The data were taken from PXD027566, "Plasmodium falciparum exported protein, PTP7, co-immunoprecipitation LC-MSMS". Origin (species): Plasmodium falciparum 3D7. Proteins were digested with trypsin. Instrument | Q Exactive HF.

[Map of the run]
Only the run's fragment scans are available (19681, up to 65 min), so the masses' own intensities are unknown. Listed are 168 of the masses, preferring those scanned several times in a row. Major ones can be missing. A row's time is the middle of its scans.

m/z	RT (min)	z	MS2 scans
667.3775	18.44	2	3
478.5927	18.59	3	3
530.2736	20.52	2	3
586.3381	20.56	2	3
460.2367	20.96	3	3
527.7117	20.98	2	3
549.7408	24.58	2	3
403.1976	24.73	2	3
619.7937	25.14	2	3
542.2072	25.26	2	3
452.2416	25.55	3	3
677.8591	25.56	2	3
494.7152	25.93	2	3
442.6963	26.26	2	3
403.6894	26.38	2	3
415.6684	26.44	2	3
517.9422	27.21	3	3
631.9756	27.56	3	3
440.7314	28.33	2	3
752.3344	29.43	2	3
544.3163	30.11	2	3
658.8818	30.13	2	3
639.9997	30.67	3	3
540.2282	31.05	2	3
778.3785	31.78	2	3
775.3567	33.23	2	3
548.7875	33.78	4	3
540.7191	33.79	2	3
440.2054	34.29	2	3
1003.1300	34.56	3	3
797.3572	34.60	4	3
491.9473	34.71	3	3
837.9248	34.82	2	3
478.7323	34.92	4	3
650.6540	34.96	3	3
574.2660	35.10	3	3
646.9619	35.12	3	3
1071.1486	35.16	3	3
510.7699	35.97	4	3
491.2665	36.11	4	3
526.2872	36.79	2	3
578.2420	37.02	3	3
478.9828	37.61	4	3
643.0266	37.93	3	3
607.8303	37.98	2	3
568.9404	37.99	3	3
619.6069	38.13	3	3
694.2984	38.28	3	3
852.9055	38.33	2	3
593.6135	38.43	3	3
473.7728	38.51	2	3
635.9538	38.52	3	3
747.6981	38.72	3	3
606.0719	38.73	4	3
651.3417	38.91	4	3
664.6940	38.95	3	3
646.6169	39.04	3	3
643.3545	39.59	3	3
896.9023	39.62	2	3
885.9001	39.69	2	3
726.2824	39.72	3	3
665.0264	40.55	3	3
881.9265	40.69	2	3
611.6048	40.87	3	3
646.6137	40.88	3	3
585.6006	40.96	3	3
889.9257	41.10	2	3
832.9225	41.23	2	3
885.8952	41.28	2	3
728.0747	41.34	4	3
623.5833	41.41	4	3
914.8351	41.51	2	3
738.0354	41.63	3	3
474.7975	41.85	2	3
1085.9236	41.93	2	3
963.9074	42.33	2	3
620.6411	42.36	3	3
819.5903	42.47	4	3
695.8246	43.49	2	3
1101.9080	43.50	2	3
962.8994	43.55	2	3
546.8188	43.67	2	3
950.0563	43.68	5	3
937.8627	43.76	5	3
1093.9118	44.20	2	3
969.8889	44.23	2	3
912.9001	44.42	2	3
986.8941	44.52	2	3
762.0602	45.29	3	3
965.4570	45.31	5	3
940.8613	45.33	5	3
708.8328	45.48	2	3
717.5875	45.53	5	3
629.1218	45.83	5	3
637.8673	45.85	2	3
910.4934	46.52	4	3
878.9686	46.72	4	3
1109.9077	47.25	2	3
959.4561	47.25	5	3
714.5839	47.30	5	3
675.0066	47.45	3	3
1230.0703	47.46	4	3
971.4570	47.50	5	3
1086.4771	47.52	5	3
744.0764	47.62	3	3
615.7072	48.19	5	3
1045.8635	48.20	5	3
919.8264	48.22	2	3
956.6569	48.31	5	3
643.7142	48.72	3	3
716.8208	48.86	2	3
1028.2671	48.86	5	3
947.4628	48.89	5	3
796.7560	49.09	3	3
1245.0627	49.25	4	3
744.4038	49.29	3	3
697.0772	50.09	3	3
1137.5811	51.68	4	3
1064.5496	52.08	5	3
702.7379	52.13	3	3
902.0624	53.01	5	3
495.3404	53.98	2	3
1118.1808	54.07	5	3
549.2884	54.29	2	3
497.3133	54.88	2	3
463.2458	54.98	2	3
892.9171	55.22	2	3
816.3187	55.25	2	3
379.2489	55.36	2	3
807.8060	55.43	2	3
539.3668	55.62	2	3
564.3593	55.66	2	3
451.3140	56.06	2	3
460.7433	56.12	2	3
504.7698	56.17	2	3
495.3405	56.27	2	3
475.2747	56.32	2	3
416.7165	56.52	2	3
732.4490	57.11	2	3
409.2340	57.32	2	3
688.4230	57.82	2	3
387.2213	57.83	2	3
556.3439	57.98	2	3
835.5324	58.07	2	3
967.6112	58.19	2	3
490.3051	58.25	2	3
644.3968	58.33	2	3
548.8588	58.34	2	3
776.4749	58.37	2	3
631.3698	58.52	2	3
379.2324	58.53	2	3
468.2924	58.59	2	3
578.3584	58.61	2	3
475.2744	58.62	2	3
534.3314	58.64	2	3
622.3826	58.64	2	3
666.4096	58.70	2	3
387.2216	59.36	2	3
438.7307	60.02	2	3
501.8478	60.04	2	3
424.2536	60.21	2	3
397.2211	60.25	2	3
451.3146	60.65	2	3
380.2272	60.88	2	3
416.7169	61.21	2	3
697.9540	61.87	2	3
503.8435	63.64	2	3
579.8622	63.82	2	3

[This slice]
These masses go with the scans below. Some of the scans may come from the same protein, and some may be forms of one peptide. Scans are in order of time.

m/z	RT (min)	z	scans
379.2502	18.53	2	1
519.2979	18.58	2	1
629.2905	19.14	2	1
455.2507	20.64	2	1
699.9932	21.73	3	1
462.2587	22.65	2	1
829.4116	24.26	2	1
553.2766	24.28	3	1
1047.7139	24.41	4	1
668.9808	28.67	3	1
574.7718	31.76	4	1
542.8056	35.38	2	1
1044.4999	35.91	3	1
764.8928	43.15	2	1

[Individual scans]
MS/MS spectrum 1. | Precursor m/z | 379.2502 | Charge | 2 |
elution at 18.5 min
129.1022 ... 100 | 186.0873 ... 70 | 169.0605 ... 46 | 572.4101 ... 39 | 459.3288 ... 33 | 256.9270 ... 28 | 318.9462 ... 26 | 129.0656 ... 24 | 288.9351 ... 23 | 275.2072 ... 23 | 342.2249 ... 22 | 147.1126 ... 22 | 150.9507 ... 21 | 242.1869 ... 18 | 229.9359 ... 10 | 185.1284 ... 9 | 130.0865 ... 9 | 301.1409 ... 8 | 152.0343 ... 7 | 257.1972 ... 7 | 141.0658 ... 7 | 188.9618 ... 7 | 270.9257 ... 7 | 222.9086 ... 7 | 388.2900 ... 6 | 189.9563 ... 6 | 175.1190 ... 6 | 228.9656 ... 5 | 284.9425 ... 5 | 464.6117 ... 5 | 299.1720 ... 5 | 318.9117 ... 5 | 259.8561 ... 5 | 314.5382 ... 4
Peak assignments: {"y1-H2O": 129.1022, "y1-NH3": 130.0865, "y1": 147.1126, "b2-NH3": 169.0605, "int LA": 185.1284, "b2": 186.0873, "int LK": 242.1869, "y2-H2O": 257.1972, "y2": 275.2072, "b3": 299.1720, "y6-NH3^2+": 342.2249, "y3": 388.2900, "y4": 459.3288, "y5": 572.4101}
Best candidate: GQLALKK
Match confidence: very high
From: 60S ribosomal protein L13, putative (PF3D7_1004000, Q8IJZ7)

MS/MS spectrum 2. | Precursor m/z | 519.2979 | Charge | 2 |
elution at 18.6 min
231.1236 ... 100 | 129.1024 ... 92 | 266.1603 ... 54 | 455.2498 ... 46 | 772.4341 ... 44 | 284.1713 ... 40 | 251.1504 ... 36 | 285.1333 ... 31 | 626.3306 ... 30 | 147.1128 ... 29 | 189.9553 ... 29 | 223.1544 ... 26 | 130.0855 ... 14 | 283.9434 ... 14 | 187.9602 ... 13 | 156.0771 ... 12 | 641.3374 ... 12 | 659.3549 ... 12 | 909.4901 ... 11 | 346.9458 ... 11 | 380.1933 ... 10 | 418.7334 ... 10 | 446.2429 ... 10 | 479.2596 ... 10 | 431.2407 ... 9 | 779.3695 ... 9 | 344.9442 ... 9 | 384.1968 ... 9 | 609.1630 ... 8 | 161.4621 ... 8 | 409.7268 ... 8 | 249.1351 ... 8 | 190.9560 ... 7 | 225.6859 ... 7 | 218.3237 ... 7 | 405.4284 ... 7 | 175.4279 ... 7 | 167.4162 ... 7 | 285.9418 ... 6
Peak assignments: {"y1-H2O": 129.1024, "y1-NH3": 130.0855, "y1": 147.1128, "b2-NH3": 249.1351, "b2": 266.1603, "y2": 284.1713, "int HLE": 380.1933, "y3": 431.2407, "b7^2+": 446.2429, "y7^2+": 455.2498, "int HLEV": 479.2596, "y5-H2O": 641.3374, "y5": 659.3549, "y6": 772.4341, "y7": 909.4901}
Best candidate: KHLEVFHK
Match confidence: very high
From: Glycophorin-binding protein 130 (GBP130, Q8I6U8)

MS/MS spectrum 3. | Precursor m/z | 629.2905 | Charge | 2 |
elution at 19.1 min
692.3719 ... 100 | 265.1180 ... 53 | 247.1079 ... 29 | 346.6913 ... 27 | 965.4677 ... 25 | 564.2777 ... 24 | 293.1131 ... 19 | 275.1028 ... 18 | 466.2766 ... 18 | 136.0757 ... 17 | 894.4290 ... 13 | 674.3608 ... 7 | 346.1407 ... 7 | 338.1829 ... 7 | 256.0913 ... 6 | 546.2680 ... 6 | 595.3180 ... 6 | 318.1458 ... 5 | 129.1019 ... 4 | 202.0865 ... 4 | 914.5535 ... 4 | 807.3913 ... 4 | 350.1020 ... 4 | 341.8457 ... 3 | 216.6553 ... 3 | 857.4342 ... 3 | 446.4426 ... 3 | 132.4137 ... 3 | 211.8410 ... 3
Peak assignments: {"y1-H2O": 129.1019, "imm Y": 136.0757, "a2": 265.1180, "b2-H2O": 275.1028, "b2": 293.1131, "b3-H2O": 346.1407, "y5^2+": 346.6913, "y3": 466.2766, "int PEYR": 546.2680, "y4": 595.3180, "y5-H2O": 674.3608, "y5": 692.3719, "y6": 807.3913, "y7": 894.4290, "y8": 965.4677}
Best candidate: EYASDPEYRK
Match confidence: very high
From: Glycophorin-binding protein 130 (GBP130, Q8I6U8)

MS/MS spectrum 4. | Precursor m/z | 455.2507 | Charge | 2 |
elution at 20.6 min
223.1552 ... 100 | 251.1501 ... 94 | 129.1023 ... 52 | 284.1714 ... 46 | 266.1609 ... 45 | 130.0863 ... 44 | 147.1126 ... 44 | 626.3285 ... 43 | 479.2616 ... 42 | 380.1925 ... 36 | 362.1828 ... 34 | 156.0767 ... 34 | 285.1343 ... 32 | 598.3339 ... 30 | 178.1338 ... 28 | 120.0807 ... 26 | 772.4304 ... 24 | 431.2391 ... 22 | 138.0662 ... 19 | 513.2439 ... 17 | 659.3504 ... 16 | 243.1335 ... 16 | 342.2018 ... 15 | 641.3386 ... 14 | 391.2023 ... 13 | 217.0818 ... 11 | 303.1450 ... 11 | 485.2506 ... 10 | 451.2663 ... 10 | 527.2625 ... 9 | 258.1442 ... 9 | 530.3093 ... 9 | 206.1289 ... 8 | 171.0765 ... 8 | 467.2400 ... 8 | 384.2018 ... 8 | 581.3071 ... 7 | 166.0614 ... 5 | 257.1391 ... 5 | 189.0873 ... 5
Relative to scan 2, the neutral mass is about 128.09 Da lighter. Recurring here: that scan's y1, y2, y3, y5 and y6.
Peak assignments: {"imm F": 120.0807, "y1-H2O": 129.1023, "y1-NH3": 130.0863, "y1": 147.1126, "a2": 223.1552, "int LE": 243.1335, "b2": 251.1501, "int FH-CO": 257.1391, "y2-H2O": 266.1609, "y2": 284.1714, "int FH": 285.1343, "int LEV": 342.2018, "b3-H2O": 362.1828, "b3": 380.1925, "int VFH": 384.2018, "y3": 431.2391, "a4": 451.2663, "b4": 479.2616, "int EVFH": 513.2439, "y4": 530.3093, "a5": 598.3339, "b5": 626.3285, "y5-H2O": 641.3386, "y5": 659.3504, "y6": 772.4304}
Best candidate: HLEVFHK
Match confidence: very high
From: Glycophorin-binding protein 130 (GBP130, Q8I6U8)

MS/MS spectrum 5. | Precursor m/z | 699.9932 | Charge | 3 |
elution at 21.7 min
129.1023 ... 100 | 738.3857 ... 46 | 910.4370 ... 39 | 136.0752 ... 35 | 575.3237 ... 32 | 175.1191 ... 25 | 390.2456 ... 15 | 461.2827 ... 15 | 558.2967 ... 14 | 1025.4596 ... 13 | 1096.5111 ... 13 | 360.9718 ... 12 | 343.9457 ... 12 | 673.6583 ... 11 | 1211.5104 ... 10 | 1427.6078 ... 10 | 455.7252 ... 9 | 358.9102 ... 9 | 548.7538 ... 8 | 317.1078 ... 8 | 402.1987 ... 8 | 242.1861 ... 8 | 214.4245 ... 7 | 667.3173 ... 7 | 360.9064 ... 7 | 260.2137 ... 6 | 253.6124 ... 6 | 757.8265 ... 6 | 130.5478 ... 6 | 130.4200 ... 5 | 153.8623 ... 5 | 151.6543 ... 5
Peak assignments: {"imm Y": 136.0752, "y1": 175.1191, "b2": 242.1861, "int DSN": 317.1078, "y3": 390.2456, "y8^2+": 455.7252, "y4": 461.2827, "y10^2+": 548.7538, "b5": 558.2967, "y5": 575.3237, "y6": 738.3857, "y8": 910.4370, "y9": 1025.4596, "y10": 1096.5111, "y11": 1211.5104, "y13": 1427.6078}
Best candidate: LKDSNIDTDADGDYNASKR
Match confidence: very high
From: V-type proton ATPase subunit D, putative (PF3D7_1341900, Q8IDS0)

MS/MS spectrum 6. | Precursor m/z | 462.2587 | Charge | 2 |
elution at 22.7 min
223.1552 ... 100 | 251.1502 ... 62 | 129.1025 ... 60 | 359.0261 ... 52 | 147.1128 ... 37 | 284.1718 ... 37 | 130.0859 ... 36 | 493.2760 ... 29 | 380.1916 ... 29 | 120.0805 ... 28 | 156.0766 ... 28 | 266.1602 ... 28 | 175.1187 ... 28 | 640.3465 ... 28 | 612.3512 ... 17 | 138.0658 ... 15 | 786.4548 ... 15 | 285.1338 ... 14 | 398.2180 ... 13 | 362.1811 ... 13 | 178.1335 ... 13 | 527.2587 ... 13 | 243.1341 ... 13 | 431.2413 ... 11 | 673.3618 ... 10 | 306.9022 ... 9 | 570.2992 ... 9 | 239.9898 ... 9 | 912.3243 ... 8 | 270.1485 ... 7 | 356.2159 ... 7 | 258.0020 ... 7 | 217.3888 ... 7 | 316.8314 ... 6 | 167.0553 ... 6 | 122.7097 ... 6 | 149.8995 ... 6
Peak assignments: {"imm F": 120.0805, "y1-H2O": 129.1025, "y1-NH3": 130.0859, "y1": 147.1128, "a2": 223.1552, "int LE": 243.1341, "b2": 251.1502, "y2-H2O": 266.1602, "y2": 284.1718, "int FH": 285.1338, "int LEI": 356.2159, "b3-H2O": 362.1811, "b3": 380.1916, "int IFH": 398.2180, "y3": 431.2413, "b4": 493.2760, "int EIFH": 527.2587, "a5": 612.3512, "b5": 640.3465, "y5": 673.3618, "y6": 786.4548}
Best candidate: HLEIFHK
Match confidence: very high
From: Glycophorin-binding protein 130 (GBP130, Q8I6U8)

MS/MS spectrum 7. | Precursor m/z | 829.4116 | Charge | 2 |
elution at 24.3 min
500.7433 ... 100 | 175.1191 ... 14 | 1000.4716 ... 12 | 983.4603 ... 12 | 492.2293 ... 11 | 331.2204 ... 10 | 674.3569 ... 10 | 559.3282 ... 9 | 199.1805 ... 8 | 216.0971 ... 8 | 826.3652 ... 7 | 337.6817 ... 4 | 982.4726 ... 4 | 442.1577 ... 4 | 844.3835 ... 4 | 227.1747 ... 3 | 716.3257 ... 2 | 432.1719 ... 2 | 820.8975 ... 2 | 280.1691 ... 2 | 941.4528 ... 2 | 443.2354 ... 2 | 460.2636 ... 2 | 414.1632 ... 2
Peak assignments: {"y1": 175.1191, "a2": 199.1805, "int TN": 216.0971, "b2": 227.1747, "y2": 331.2204, "int TNTD": 432.1719, "int DPND": 442.1577, "y3-NH3": 443.2354, "y3": 460.2636, "y8-NH3^2+": 492.2293, "y8^2+": 500.7433, "y4": 559.3282, "y5": 674.3569, "y12^2+": 716.3257, "precursor-NH3^2+": 820.8975, "y8-H2O": 982.4726, "y8-NH3": 983.4603, "y8": 1000.4716}
Best candidate: ILTNTDPNDDVERR
Match confidence: very high
From: Glycophorin-binding protein 130 (GBP130, Q8I6U8)

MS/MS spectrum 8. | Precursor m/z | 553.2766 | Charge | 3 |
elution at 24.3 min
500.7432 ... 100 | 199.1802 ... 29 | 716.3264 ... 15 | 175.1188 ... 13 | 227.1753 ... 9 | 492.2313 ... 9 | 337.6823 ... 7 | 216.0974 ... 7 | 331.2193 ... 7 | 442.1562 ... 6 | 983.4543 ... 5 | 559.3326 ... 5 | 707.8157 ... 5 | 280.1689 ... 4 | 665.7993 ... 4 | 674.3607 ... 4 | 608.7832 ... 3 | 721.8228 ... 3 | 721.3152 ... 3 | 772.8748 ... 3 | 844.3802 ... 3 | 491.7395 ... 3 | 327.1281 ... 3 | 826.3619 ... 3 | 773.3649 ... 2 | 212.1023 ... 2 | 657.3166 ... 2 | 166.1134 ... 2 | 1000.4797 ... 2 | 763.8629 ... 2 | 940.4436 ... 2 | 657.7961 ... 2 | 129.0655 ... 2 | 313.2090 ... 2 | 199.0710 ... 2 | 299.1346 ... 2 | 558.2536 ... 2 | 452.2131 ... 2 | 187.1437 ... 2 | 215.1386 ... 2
Same neutral mass as scan 7, at another charge and at about the same time. The peaks in common include scan 7's b2, y1, y2, y4, y5, y8, y8^2+ and y12^2+.
Peak assignments: {"y2^2+": 166.1134, "y1": 175.1188, "int LT-CO": 187.1437, "a2": 199.1802, "int PN": 212.1023, "int LT": 215.1386, "int TN": 216.0974, "b2": 227.1753, "y4^2+": 280.1689, "y2-H2O": 313.2090, "int DPN": 327.1281, "y2": 331.2193, "y5^2+": 337.6823, "int DPND": 442.1562, "y7^2+": 452.2131, "y8-H2O^2+": 491.7395, "y8-NH3^2+": 492.2313, "y8^2+": 500.7432, "y9^2+": 558.2536, "y4": 559.3326, "y10^2+": 608.7832, "y11^2+": 665.7993, "y5": 674.3607, "y12-NH3^2+": 707.8157, "y12^2+": 716.3264, "y13-H2O^2+": 763.8629, "y13^2+": 772.8748, "y8-NH3": 983.4543, "y8": 1000.4797}
Best candidate: ILTNTDPNDDVERR
Match confidence: very high
From: Glycophorin-binding protein 130 (GBP130, Q8I6U8)

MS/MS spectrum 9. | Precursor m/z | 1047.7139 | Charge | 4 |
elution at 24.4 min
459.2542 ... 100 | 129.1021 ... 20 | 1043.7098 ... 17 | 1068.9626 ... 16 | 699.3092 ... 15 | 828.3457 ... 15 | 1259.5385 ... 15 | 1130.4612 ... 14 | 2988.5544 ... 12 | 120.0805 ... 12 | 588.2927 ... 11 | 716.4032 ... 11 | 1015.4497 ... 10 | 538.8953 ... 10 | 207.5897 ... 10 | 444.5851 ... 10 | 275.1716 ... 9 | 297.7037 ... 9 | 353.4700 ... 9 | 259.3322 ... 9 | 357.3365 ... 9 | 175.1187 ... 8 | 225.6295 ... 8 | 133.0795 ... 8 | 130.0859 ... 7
Peak assignments: {"imm F": 120.0805, "y1-H2O": 129.1021, "y1-NH3": 130.0859, "y2": 275.1716, "y4": 459.2542, "y5": 588.2927, "b7": 699.3092, "y6": 716.4032, "b8": 828.3457, "b11": 1130.4612, "b12-H2O": 1259.5385}
Best candidate: SSSNSHVESNTFQNKEETEVNADSAEQQNYDKEPSQK with an M+2 precursor
Match confidence: very low
Could also be: SSSNSHVESNTFQN(deam)KEETEVNADSAEQQNYDKEPSQK with an M+1 precursor - very low; SSSNSHVESNTFQNKEETEVN(deam)ADSAEQQNYDKEPSQK with an M+1 precursor - very low; SSSNSHVESNTFQNKEETEVNADSAEQQN(deam)YDKEPSQK with an M+1 precursor - very low
From: Uncharacterized protein (PF3D7_1353100, Q8IDG9), if the peptide is right

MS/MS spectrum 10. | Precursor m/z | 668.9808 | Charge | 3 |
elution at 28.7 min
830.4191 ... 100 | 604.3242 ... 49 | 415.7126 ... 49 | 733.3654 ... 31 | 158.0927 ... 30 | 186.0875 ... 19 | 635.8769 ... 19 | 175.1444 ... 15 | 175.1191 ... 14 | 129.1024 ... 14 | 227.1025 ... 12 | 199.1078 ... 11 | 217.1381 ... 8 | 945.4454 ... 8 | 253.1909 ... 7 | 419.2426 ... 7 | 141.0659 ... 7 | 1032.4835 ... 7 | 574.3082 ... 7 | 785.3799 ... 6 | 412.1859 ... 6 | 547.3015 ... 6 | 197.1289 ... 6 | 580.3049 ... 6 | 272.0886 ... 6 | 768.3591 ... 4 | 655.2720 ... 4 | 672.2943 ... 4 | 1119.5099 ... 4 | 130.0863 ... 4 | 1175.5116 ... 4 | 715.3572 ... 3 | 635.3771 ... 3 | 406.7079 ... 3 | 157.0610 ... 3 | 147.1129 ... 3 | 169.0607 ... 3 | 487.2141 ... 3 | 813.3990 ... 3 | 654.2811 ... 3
Peak assignments: {"a2": 158.0927, "b2-NH3": 169.0607, "y1": 175.1191, "b2": 186.0875, "int PE-CO": 199.1078, "int PE": 227.1025, "y7-H2O^2+": 406.7079, "int PEGQ": 412.1859, "y7^2+": 415.7126, "y3": 419.2426, "int DNKE": 487.2141, "y4": 547.3015, "y5": 604.3242, "b6-H2O": 654.2811, "b6-NH3": 655.2720, "b6": 672.2943, "y6-H2O": 715.3572, "y6": 733.3654, "b7-NH3": 768.3591, "b7": 785.3799, "y7-NH3": 813.3990, "y7": 830.4191, "y8": 945.4454, "y9": 1032.4835, "y10": 1119.5099, "b11": 1175.5116}
Best candidate: NADNKELTSSDPEGQIMR
Match confidence: very high
From: Glycophorin-binding protein 130 (GBP130, Q8I6U8)

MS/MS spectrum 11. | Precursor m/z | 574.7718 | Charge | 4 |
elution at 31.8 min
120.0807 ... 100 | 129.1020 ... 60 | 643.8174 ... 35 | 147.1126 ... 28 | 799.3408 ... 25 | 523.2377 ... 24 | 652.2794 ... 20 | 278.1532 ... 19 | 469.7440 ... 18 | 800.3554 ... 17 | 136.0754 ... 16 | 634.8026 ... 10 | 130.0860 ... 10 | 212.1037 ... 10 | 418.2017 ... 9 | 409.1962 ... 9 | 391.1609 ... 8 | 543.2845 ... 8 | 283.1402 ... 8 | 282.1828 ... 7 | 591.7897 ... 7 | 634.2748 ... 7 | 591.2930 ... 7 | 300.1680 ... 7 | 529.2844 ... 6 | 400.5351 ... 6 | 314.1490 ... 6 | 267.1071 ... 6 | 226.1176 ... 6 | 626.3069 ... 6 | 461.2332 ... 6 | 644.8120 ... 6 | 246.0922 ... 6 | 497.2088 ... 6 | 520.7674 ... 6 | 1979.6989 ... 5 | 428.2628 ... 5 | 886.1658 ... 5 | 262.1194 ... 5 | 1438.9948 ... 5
Peak assignments: {"imm F": 120.0807, "y1-H2O": 129.1020, "y1-NH3": 130.0860, "y1": 147.1126, "int PN": 212.1037, "int NM": 246.0922, "y4^2+": 262.1194, "int EH": 267.1071, "y2": 278.1532, "b3-NH3": 283.1402, "b3": 300.1680, "int NFE": 391.1609, "b10^3+": 400.5351, "y3": 409.1962, "b4": 428.2628, "b8-NH3^2+": 461.2332, "b8^2+": 469.7440, "y8-NH3^2+": 497.2088, "y4": 523.2377, "b9^2+": 543.2845, "b10-H2O^2+": 591.2930, "b10-NH3^2+": 591.7897, "y5-H2O": 634.2748, "b11-H2O^2+": 634.8026, "b11^2+": 643.8174, "y5": 652.2794, "y6": 799.3408}
Best candidate: KGNKPFEHFNSPNFENMMK
Match confidence: very high
From: Parasitophorous vacuolar protein 1 (PF3D7_1129100, Q8II72)

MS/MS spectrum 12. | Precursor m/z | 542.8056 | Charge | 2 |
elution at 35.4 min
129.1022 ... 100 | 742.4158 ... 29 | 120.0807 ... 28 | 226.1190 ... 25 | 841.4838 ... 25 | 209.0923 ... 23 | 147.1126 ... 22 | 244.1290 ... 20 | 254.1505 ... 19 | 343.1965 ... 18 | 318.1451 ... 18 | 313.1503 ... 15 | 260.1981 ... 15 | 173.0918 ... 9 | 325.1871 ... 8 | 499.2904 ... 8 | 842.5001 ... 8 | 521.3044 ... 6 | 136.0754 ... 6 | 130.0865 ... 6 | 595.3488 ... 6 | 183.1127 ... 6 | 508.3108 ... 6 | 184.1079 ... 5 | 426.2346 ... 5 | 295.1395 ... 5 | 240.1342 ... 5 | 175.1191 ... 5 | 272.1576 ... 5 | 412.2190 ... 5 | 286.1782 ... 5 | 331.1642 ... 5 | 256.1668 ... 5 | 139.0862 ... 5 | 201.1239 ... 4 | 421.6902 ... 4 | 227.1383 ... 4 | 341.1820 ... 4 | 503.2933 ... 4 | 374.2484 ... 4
Peak assignments: {"imm F": 120.0807, "y1-H2O": 129.1022, "y1-NH3": 130.0865, "y1": 147.1126, "b2-H2O": 226.1190, "b2": 244.1290, "y2": 260.1981, "b3-H2O": 325.1871, "b6-NH3^2+": 331.1642, "b3": 343.1965, "y4": 508.3108, "y5": 595.3488, "y6": 742.4158, "y7": 841.4838}
Best candidate: DKVFSTFLK
Match confidence: very high
From: Parasitophorous vacuolar protein 1 (PF3D7_1129100, Q8II72)

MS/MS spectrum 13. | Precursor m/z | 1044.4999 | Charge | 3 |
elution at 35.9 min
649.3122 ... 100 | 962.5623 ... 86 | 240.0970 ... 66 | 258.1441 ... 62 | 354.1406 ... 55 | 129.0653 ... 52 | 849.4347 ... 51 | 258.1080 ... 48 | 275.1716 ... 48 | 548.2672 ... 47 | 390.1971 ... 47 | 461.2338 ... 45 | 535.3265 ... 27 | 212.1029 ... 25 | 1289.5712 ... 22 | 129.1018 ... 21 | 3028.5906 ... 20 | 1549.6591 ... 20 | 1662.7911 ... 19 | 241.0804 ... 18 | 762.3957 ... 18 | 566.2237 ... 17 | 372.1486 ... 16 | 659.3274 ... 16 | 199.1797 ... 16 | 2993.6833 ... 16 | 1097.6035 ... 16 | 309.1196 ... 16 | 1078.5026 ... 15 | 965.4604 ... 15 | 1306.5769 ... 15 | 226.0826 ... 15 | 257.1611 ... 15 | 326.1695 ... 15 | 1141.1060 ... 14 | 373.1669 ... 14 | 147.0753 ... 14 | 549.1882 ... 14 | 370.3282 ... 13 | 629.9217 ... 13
Peak assignments: {"y1-H2O": 129.1018, "int NP": 212.1029, "b2-H2O": 240.0970, "b2-NH3": 241.0804, "y2-H2O": 257.1611, "b2": 258.1080, "y2-NH3": 258.1441, "y2": 275.1716, "int PDL": 326.1695, "b3-H2O": 354.1406, "b3": 372.1486, "y3-NH3": 373.1669, "y3": 390.1971, "y4": 461.2338, "y5": 548.2672, "b5-H2O": 566.2237, "y6": 649.3122, "y7": 762.3957, "y8": 849.4347, "y10": 1078.5026, "y12-NH3": 1289.5712, "y12": 1306.5769, "y14": 1549.6591}
Best candidate: EQNPDLSQKDSLILNENNNDSLTSADQK with an M+1 precursor
Match confidence: high
From: Parasitophorous vacuolar protein 1 (PF3D7_1129100, Q8II72)

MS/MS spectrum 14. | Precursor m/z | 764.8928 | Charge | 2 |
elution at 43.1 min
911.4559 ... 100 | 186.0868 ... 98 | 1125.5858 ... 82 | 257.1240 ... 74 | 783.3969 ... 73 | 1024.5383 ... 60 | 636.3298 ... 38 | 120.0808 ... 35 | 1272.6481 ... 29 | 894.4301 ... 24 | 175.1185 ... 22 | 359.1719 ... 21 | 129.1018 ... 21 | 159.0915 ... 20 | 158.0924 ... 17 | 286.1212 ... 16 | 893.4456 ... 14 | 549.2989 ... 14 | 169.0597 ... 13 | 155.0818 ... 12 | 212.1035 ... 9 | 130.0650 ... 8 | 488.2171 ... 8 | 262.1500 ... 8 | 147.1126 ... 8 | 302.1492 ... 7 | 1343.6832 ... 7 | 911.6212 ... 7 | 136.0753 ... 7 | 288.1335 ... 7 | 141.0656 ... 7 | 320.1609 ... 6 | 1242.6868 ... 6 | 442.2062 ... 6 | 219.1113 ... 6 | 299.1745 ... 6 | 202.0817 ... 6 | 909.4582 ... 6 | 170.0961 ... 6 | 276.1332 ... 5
Peak assignments: {"imm F": 120.0808, "a2": 158.0924, "b2-NH3": 169.0597, "y1": 175.1185, "b2": 186.0868, "int AF": 219.1113, "b3": 257.1240, "y2": 262.1500, "int QF": 276.1332, "int AFT-H2O": 302.1492, "int AFT": 320.1609, "b5-NH3": 488.2171, "y5": 549.2989, "y6": 636.3298, "y7": 783.3969, "b8": 893.4456, "y8-NH3": 894.4301, "y8": 911.4559, "y9": 1024.5383, "y10": 1125.5858, "y11": 1272.6481, "y12": 1343.6832}
Best candidate: ANAFTIQFSSSLSR
Match confidence: very high
From: Parasitophorous vacuolar protein 1 (PF3D7_1129100, Q8II72)

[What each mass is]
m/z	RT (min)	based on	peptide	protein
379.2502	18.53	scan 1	GQLALKK	60S ribosomal protein L13, putative (Q8IJZ7)
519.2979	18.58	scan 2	KHLEVFHK	GBP130
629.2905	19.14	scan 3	EYASDPEYRK	GBP130
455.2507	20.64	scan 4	HLEVFHK	GBP130
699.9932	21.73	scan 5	LKDSNIDTDADGDYNASKR	V-type proton ATPase subunit D, putative (Q8IDS0)
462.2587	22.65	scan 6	HLEIFHK	GBP130
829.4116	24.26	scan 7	ILTNTDPNDDVERR	GBP130
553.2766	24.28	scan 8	ILTNTDPNDDVERR	GBP130
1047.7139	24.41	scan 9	SSSNSHVESNTFQNKEETEVNADSAEQQNYDKEPSQK with an M+2 precursor (only a guess)	Uncharacterized protein (Q8IDG9), if the peptide is right
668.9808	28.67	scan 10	NADNKELTSSDPEGQIMR	GBP130
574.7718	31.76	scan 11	KGNKPFEHFNSPNFENMMK	Parasitophorous vacuolar protein 1 (Q8II72)
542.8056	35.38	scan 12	DKVFSTFLK	Parasitophorous vacuolar protein 1 (Q8II72)
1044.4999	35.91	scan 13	EQNPDLSQKDSLILNENNNDSLTSADQK with an M+1 precursor	Parasitophorous vacuolar protein 1 (Q8II72)
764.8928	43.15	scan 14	ANAFTIQFSSSLSR	Parasitophorous vacuolar protein 1 (Q8II72)

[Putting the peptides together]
- Scans 2, 3, 4, 6, 7, 8 and 10: 6 peptides of Glycophorin-binding protein 130 (GBP130, Q8I6U8). These scans cover residues 288-297, 305-318, 347-354, 419-436 and 547-553 of its 824 residues.
- Scans 11, 12, 13 and 14: 4 peptides of Parasitophorous vacuolar protein 1 (PF3D7_1129100, Q8II72). These scans cover residues 196-223, 280-288, 348-361 and 379-397 of its 452 residues.